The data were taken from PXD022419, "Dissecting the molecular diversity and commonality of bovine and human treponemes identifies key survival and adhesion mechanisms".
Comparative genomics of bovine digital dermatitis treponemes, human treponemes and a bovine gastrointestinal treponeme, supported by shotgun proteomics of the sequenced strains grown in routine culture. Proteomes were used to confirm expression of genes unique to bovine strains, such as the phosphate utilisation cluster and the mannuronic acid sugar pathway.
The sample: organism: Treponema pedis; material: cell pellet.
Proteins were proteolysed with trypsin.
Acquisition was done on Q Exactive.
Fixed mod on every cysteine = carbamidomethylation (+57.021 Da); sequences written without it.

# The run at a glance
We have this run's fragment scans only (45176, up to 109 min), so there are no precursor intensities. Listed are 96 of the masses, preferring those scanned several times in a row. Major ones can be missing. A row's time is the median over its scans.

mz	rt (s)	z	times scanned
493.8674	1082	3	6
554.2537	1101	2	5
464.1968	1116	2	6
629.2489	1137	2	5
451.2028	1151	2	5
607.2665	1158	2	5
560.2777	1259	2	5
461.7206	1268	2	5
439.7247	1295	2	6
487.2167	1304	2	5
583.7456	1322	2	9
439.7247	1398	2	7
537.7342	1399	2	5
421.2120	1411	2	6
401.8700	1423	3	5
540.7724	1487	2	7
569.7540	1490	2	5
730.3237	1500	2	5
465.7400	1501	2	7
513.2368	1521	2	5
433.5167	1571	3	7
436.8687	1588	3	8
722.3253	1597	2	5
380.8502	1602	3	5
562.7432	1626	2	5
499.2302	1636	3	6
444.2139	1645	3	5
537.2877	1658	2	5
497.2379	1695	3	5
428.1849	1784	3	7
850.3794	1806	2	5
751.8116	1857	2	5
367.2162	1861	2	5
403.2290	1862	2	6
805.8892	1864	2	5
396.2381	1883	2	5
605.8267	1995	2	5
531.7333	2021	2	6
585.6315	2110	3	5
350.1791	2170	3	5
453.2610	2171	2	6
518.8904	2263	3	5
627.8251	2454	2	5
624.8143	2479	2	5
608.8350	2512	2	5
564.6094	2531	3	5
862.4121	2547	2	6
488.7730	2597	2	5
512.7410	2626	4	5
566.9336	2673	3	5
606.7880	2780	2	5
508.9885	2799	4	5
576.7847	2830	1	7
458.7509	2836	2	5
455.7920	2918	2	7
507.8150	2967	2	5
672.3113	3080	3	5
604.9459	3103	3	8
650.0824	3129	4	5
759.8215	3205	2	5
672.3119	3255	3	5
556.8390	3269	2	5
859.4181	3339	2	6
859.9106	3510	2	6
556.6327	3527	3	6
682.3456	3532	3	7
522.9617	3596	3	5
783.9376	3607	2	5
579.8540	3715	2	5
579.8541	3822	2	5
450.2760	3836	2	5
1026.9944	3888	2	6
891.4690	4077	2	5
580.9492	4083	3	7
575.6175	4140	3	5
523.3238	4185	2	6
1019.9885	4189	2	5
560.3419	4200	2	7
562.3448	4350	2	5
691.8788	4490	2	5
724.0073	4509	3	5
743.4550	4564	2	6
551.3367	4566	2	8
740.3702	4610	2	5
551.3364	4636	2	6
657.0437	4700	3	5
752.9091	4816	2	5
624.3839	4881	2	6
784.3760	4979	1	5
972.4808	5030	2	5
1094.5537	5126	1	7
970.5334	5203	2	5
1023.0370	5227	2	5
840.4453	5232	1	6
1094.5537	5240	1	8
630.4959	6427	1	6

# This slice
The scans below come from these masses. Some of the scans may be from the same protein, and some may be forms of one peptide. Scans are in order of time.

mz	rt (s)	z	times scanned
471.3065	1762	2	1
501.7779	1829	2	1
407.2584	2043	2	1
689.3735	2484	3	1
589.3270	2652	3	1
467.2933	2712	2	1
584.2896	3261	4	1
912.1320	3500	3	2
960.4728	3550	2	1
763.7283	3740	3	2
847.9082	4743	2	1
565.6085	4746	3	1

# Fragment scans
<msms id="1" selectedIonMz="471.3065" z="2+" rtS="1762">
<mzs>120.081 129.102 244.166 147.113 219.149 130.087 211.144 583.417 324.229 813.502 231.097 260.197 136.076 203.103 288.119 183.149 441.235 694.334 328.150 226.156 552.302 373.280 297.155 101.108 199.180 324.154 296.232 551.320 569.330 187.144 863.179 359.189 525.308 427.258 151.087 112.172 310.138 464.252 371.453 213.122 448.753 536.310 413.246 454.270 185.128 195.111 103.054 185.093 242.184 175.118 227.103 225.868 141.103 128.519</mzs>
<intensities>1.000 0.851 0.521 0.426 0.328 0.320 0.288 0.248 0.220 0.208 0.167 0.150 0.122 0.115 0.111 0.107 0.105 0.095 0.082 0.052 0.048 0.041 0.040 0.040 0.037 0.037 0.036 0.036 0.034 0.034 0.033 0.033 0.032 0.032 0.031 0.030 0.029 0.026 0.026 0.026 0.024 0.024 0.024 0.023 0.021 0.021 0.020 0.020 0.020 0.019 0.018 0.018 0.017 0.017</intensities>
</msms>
Match: KTEPLILK [near certain]
Ion assignments: 147.113 y1 | 260.197 y2 | 373.280 y3 | 583.417 y5 | 813.502 y7 | 359.189 b3 | 569.330 b5 | 129.102 y1-H2O | 130.087 y1-NH3 | 242.184 y2-H2O | 213.122 b2-NH3 | 551.320 b5-H2O | 552.302 b5-NH3 | 101.108 a1 | 310.138 TEP-H2O internal | 324.229 PLI internal | 328.150 TEP internal | 441.235 TEPL internal

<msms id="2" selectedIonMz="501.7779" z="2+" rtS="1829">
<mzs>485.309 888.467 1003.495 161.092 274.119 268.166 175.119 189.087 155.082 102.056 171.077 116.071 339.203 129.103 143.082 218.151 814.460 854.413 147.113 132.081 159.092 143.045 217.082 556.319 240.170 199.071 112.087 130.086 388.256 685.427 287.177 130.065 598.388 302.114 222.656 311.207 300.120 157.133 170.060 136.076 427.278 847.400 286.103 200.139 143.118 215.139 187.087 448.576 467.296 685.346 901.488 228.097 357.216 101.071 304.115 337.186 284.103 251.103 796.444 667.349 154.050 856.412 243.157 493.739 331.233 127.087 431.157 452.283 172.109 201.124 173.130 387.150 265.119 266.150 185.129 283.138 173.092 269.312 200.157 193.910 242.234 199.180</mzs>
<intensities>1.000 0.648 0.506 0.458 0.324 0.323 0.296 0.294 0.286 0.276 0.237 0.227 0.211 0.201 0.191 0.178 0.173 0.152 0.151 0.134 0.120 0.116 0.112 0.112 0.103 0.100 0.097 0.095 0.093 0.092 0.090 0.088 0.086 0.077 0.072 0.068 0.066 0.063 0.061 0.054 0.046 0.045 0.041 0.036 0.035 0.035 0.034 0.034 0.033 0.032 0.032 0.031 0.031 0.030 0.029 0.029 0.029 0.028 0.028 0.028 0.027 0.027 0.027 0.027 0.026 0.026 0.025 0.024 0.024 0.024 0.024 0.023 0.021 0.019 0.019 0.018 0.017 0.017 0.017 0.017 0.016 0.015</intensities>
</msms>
Match: TSESLPGIAK [near certain]
Ion assignments: 147.113 y1 | 218.151 y2 | 331.233 y3 | 388.256 y4 | 485.309 y5 | 243.157 y5++ | 598.388 y6 | 685.427 y7 | 814.460 y8 | 901.488 y9 | 189.087 b2 | 129.103 y1-H2O | 130.086 y1-NH3 | 200.139 y2-H2O | 201.124 y2-NH3 | 796.444 y8-H2O | 171.077 b2-H2O | 300.120 b3-H2O | 387.150 b4-H2O | 161.092 a2 | 268.166 LPG internal | 286.103 SES-H2O internal | 304.115 SES internal | 339.203 PGIA internal | 102.056 immonium E

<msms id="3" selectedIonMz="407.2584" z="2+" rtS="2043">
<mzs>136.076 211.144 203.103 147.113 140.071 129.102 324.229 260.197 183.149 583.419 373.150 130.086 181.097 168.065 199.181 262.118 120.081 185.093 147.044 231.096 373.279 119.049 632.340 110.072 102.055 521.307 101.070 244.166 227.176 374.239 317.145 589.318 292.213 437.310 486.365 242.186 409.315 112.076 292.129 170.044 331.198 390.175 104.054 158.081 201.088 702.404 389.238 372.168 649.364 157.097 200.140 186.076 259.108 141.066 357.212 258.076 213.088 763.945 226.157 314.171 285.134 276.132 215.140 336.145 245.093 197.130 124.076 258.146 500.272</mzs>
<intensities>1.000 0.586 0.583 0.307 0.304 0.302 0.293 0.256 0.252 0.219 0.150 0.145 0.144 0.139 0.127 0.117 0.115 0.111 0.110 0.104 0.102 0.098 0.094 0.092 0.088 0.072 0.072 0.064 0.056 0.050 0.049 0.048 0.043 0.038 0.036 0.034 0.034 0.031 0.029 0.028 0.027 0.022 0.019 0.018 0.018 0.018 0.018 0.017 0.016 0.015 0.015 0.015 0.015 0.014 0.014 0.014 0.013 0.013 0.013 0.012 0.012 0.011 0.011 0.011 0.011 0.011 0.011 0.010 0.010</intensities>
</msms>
Relative to scan 1, the neutral mass is about 128.10 Da lighter. Shared peaks include that scan's y1, y2, y3 and y5. Shifted by that mass: that scan's b3 to 231.096 (b2 here).
Match: TEPLILK [near certain]
Ion assignments: 147.113 y1 | 260.197 y2 | 373.279 y3 | 486.365 y4 | 583.419 y5 | 292.213 y5++ | 231.096 b2 | 129.102 y1-H2O | 130.086 y1-NH3 | 242.186 y2-H2O | 213.088 b2-H2O | 203.103 a2 | 324.229 PLI internal | 437.310 PLIL internal | 102.055 immonium E

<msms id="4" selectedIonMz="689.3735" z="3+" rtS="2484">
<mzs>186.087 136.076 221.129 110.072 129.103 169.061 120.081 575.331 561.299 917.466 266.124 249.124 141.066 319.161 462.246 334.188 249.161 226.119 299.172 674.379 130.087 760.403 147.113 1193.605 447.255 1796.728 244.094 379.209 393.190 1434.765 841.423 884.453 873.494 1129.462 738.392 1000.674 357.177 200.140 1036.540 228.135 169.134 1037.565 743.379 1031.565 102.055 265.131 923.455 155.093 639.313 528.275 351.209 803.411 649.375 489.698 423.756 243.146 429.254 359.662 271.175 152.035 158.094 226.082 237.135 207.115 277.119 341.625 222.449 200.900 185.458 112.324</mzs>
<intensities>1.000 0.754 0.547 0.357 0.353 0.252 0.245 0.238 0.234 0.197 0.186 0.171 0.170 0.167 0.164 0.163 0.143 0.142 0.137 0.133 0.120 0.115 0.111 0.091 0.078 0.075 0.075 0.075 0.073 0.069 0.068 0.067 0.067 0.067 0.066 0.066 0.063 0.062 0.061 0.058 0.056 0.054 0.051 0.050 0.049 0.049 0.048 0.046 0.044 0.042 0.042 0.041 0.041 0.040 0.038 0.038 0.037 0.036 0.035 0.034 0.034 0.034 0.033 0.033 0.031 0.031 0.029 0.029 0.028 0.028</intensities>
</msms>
Match: ANLPVHQIYINEINKGDK [near certain]
Ion assignments: 147.113 y1 | 319.161 y3 | 447.255 y4 | 561.299 y5 | 674.379 y6 | 803.411 y7 | 917.466 y8 | 1193.605 y10 | 1434.765 y12 | 186.087 b2 | 299.172 b3 | 760.403 b7 | 873.494 b8 | 1036.540 b9 | 575.331 b10++ | 129.103 y1-H2O | 130.087 y1-NH3 | 429.254 y4-H2O | 169.061 b2-NH3 | 743.379 b7-NH3 | 158.094 a2 | 271.175 a3 | 200.140 NL-CO internal | 226.082 NE-H2O internal | 228.135 NL internal | 237.135 VH internal | 243.146 NK internal | 244.094 NE internal | 266.124 HQ internal | 334.188 PVH internal | 357.177 INE internal | 379.209 HQI internal | 462.246 PVHQ internal | 738.392 PVHQIY internal | 102.055 immonium E | 110.072 immonium H | 136.076 immonium Y

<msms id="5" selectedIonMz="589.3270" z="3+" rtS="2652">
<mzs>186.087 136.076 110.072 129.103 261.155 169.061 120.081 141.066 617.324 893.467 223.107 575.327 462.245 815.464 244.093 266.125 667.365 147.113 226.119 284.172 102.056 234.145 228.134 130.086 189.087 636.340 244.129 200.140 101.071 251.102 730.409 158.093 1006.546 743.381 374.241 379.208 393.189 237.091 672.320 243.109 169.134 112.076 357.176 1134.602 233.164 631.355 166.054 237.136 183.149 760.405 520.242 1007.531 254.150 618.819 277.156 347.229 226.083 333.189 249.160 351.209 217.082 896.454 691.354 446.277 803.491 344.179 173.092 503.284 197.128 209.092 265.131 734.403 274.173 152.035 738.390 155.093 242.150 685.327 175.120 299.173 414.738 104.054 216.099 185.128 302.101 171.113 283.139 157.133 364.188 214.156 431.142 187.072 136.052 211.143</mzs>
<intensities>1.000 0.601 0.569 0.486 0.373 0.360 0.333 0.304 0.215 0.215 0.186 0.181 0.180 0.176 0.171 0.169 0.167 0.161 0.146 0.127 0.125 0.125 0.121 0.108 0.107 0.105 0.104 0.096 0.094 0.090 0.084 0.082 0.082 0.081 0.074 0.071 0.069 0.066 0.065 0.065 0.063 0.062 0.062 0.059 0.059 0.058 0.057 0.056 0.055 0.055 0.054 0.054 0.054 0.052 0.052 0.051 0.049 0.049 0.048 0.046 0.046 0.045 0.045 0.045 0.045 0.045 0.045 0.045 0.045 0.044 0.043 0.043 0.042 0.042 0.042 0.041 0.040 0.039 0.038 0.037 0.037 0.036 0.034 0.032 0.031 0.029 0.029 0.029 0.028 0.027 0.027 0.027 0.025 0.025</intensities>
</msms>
Compared with scan 4, the neutral mass is about 300.14 Da lighter. Recurring here: that scan's b2, b3, b7, b10++ and y1. Shifted by that mass: that scan's y5 to 261.155 (y2 here), y6 to 374.241 (y3 here), y7 to 503.284 (y4 here), y8 to 617.324 (y5 here), y10 to 893.467 (y7 here).
Match: ANLPVHQIYINEINK [near certain]
Ion assignments: 147.113 y1 | 261.155 y2 | 374.241 y3 | 503.284 y4 | 617.324 y5 | 730.409 y6 | 893.467 y7 | 1006.546 y8 | 1134.602 y9 | 636.340 y10++ | 734.403 y12++ | 186.087 b2 | 299.173 b3 | 760.405 b7 | 575.327 b10++ | 129.103 y1-H2O | 130.086 y1-NH3 | 244.129 y2-NH3 | 169.061 b2-NH3 | 743.381 b7-NH3 | 158.093 a2 | 169.134 PV-CO internal | 183.149 LP-CO internal | 197.128 PV internal | 200.140 NL-CO internal | 211.143 LP internal | 214.156 QI-CO internal | 216.099 NE-CO internal | 226.083 NE-H2O internal | 228.134 NL internal | 237.136 VH internal | 242.150 QI internal | 244.093 NE internal | 249.160 IY-CO internal | 266.125 HQ internal | 277.156 IY internal | 357.176 INE internal | 379.208 HQI internal | 462.245 PVHQ internal | 520.242 YINE internal | 738.390 PVHQIY internal | 101.071 immonium Q | 102.056 immonium E | 110.072 immonium H | 136.076 immonium Y

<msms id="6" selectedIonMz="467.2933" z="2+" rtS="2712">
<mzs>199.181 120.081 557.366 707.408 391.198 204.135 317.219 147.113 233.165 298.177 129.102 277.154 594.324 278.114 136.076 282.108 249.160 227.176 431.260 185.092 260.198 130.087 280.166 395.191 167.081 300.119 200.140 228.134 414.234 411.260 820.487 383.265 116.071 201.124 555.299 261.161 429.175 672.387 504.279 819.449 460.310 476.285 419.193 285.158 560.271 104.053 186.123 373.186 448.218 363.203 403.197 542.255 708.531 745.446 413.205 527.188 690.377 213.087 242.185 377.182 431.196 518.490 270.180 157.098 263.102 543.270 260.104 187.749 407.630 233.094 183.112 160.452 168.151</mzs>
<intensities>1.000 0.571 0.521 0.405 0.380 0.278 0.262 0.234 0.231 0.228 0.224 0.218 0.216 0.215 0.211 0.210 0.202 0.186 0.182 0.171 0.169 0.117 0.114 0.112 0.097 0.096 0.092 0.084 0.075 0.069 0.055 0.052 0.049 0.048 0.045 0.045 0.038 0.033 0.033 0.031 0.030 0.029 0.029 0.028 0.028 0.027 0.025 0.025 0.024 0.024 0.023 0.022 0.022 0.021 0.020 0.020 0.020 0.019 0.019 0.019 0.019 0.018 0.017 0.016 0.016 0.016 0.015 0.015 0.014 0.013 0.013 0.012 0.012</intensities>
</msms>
Match: LILYNLGK [near certain]
Ion assignments: 147.113 y1 | 204.135 y2 | 317.219 y3 | 431.260 y4 | 594.324 y5 | 707.408 y6 | 820.487 y7 | 227.176 b2 | 129.102 y1-H2O | 130.087 y1-NH3 | 186.123 y2-H2O | 414.234 y4-NH3 | 690.377 y6-NH3 | 199.181 a2 | 285.158 NLG internal | 391.198 LYN internal | 448.218 YNLG internal | 504.279 ILYN internal | 136.076 immonium Y

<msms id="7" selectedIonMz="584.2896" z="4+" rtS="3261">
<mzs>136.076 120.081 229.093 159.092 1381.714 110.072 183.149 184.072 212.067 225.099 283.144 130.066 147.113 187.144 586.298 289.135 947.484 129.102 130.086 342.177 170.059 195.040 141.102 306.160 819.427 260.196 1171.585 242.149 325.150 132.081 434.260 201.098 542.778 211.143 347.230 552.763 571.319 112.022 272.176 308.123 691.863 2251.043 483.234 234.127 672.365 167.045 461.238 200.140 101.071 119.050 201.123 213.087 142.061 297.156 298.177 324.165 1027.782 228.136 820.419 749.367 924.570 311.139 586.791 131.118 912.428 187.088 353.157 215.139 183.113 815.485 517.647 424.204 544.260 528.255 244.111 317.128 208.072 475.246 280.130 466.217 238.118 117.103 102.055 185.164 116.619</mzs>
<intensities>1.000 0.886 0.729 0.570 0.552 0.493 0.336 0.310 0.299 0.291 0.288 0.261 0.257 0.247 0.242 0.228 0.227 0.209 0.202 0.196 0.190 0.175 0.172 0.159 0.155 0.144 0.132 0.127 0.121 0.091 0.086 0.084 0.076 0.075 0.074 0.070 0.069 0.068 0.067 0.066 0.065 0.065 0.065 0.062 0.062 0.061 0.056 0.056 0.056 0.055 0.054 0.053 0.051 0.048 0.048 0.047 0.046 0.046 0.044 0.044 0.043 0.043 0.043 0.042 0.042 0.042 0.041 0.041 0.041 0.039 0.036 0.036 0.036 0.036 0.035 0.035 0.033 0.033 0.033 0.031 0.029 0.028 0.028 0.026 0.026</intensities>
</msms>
Match: NNLWFYDPISHQFTHSSIK [near certain]
Ion assignments: 147.113 y1 | 260.196 y2 | 347.230 y3 | 434.260 y4 | 571.319 y5 | 672.365 y6 | 819.427 y7 | 947.484 y8 | 542.778 y9++ | 1171.585 y10 | 586.298 y10++ | 1381.714 y12 | 461.238 y12+++ | 229.093 b2 | 342.177 b3 | 528.255 b4 | 129.102 y1-H2O | 130.086 y1-NH3 | 212.067 b2-NH3 | 324.165 b3-H2O | 325.150 b3-NH3 | 201.098 a2 | 183.113 IS-H2O internal | 183.149 PI-CO internal | 200.140 NL-CO internal | 201.123 IS internal | 211.143 PI internal | 213.087 DP internal | 225.099 SH internal | 228.136 NL internal | 283.144 FY-CO internal | 298.177 PIS internal | 311.139 FY internal | 353.157 SHQ internal | 101.071 immonium Q | 110.072 immonium H | 120.081 immonium F | 136.076 immonium Y | 159.092 immonium W

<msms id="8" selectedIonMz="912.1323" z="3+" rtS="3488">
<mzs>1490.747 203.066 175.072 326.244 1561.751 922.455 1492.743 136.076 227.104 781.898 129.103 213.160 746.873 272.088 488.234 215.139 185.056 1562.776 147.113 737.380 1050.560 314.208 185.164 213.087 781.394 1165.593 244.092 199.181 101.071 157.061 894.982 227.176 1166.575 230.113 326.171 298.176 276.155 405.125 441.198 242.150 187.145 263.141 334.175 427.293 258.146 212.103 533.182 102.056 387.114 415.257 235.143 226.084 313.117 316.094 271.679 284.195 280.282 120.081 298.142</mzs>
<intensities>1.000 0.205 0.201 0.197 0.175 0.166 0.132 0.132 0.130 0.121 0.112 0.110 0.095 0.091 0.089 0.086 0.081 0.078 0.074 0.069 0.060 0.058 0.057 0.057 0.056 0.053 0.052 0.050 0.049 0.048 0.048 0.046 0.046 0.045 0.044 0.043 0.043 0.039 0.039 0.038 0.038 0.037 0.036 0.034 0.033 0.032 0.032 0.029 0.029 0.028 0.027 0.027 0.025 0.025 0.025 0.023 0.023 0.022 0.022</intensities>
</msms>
Match: DSSDQTTLVLLAPEVDKGQGYLQEK [very likely]
Ion assignments: 147.113 y1 | 276.155 y2 | 737.380 y6 | 922.455 y8 | 1050.560 y9 | 1165.593 y10 | 1490.747 y13 | 781.394 y14++ | 203.066 b2 | 405.125 b4 | 533.182 b5 | 129.103 y1-H2O | 258.146 y2-H2O | 185.056 b2-H2O | 272.088 b3-H2O | 387.114 b4-H2O | 175.072 a2 | 185.164 LV-CO internal | 187.145 TL-CO internal | 199.181 LL-CO internal | 212.103 QT-H2O internal | 213.160 LV internal | 215.139 TL internal | 227.104 PE internal | 227.176 LL internal | 230.113 QT internal | 242.150 LQ internal | 244.092 DQ internal | 298.142 APE internal | 314.208 TLV internal | 326.171 PEV internal | 326.244 LVL internal | 334.175 GYL internal | 415.257 TTLV internal | 427.293 TLVL internal | 441.198 PEVD internal | 101.071 immonium Q | 102.056 immonium E | 136.076 immonium Y

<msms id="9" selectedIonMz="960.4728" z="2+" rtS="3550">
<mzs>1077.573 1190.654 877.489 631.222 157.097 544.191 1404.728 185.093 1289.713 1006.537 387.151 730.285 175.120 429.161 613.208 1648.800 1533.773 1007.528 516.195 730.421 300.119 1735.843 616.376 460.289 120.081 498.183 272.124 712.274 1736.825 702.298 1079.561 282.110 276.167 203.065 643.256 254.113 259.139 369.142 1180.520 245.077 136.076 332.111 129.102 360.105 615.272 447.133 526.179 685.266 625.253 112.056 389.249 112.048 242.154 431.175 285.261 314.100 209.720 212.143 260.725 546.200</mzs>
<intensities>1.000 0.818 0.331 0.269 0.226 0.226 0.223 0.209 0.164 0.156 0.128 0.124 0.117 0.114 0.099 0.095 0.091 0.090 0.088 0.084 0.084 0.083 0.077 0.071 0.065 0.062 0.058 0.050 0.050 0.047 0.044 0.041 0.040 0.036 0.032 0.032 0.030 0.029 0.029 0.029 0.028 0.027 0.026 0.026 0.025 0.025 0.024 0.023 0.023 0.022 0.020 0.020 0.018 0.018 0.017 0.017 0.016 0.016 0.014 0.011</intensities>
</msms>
Match: SPSDEDVIAEFNGVAITR [near certain]
Ion assignments: 175.120 y1 | 276.167 y2 | 389.249 y3 | 460.289 y4 | 616.376 y6 | 730.421 y7 | 877.489 y8 | 1006.537 y9 | 1077.573 y10 | 1190.654 y11 | 1289.713 y12 | 1404.728 y13 | 1533.773 y14 | 1648.800 y15 | 1735.843 y16 | 185.093 b2 | 272.124 b3 | 387.151 b4 | 516.195 b5 | 631.222 b6 | 730.285 b7 | 259.139 y2-NH3 | 254.113 b3-H2O | 369.142 b4-H2O | 498.183 b5-H2O | 613.208 b6-H2O | 712.274 b7-H2O | 157.097 a2 | 702.298 a7 | 203.065 SD internal | 245.077 DE internal | 282.110 PSD-H2O internal | 300.119 PSD internal | 314.100 SDE-H2O internal | 332.111 SDE internal | 360.105 DED internal | 429.161 PSDE internal | 447.133 SDED internal | 544.191 PSDED internal | 643.256 PSDEDV internal | 120.081 immonium F

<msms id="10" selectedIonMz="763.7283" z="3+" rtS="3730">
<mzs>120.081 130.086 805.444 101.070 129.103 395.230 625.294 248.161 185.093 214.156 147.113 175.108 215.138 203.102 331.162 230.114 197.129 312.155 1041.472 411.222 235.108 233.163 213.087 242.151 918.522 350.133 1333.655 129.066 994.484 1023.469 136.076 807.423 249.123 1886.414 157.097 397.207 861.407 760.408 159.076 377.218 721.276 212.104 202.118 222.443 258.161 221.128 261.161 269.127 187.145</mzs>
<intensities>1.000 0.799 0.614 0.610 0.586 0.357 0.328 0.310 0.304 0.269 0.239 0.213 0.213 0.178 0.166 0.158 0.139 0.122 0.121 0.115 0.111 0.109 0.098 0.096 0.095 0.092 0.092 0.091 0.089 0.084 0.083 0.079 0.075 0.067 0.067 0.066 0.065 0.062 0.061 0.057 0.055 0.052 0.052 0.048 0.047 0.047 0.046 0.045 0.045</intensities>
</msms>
Match: TTQIFSDFDTSKIPDVVFTK [very likely]
Ion assignments: 147.113 y1 | 248.161 y2 | 395.230 y3 | 805.444 y7 | 918.522 y8 | 203.102 b2 | 331.162 b3 | 129.103 y1-H2O | 130.086 y1-NH3 | 377.218 y3-H2O | 185.093 b2-H2O | 175.108 a2 | 202.118 TQ-CO internal | 212.104 TQ-H2O internal | 213.087 PD internal | 214.156 QI-CO internal | 221.128 FT-CO internal | 230.114 TQ internal | 233.163 IF-CO internal | 235.108 FS internal | 242.151 QI internal | 249.123 FT internal | 261.161 IF internal | 312.155 PDV internal | 350.133 FSD internal | 411.222 PDVV internal | 101.070 immonium Q | 120.081 immonium F

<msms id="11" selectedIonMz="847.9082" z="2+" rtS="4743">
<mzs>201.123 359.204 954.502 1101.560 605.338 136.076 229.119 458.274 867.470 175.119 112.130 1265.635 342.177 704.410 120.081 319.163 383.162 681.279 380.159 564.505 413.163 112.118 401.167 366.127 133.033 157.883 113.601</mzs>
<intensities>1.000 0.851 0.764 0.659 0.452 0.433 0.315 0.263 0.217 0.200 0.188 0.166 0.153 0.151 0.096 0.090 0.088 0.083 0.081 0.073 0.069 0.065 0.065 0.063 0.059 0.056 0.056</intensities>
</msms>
Match: DLSDYFSYVFVPSR [near certain]
Ion assignments: 175.119 y1 | 359.204 y3 | 458.274 y4 | 605.338 y5 | 704.410 y6 | 867.470 y7 | 954.502 y8 | 1101.560 y9 | 229.119 b2 | 342.177 y3-NH3 | 413.163 b4-H2O | 201.123 a2 | 366.127 SDY internal | 120.081 immonium F | 136.076 immonium Y

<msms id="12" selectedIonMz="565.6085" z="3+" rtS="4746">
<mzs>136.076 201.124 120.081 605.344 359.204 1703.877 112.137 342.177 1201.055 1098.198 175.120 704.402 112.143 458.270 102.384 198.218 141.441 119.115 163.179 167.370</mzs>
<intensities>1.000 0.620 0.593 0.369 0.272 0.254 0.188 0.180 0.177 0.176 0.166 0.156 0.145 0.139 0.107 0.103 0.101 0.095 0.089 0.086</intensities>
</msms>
Same neutral mass as scan 11, in a different charge state and at about the same time. The peaks in common include scan 11's y1, y3, y4, y5 and y6.
Match: DLSDYFSYVFVPSR [very likely]
Ion assignments: 175.120 y1 | 359.204 y3 | 458.270 y4 | 605.344 y5 | 704.402 y6 | 342.177 y3-NH3 | 201.124 a2 | 120.081 immonium F | 136.076 immonium Y

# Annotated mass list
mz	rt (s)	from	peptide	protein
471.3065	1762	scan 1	KTEPLILK	Uncharacterized protein TP-0789 domain-containing protein (S5ZVP8)
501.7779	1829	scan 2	TSESLPGIAK	Lipoprotein (S6A1H5)
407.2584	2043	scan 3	TEPLILK	Uncharacterized protein TP-0789 domain-containing protein (S5ZVP8)
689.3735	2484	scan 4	ANLPVHQIYINEINKGDK	Uncharacterized protein TP-0789 domain-containing protein (S5ZVP8)
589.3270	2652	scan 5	ANLPVHQIYINEINK	Uncharacterized protein TP-0789 domain-containing protein (S5ZVP8)
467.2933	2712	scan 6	LILYNLGK	Lipoprotein (S6A1H5)
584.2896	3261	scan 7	NNLWFYDPISHQFTHSSIK	Uncharacterized protein TP-0789 domain-containing protein (S5ZVP8)
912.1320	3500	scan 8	DSSDQTTLVLLAPEVDKGQGYLQEK	Uncharacterized protein TP-0789 domain-containing protein (S5ZVP8)
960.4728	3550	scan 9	SPSDEDVIAEFNGVAITR	Lipoprotein (S6A1H5)
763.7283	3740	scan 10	TTQIFSDFDTSKIPDVVFTK	Uncharacterized protein TP-0789 domain-containing protein (S5ZVP8)
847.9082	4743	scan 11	DLSDYFSYVFVPSR	Lipoprotein (S6A1H5)
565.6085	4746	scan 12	DLSDYFSYVFVPSR	Lipoprotein (S6A1H5)

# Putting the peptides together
- Scans 1, 3, 4, 5, 7, 8 and 10: 7 peptides of Uncharacterized protein TP-0789 domain-containing protein (TPE_1911, S5ZVP8, Treponema pedis). These scans cover residues 72-115, 176-183 and 208-245 of its 252 residues.
- Scans 2, 6, 9, 11 and 12: 4 peptides of Lipoprotein (TPE_2204, S6A1H5, Treponema pedis). These scans cover residues 67-84, 134-143, 149-162 and 185-192 of its 201 residues.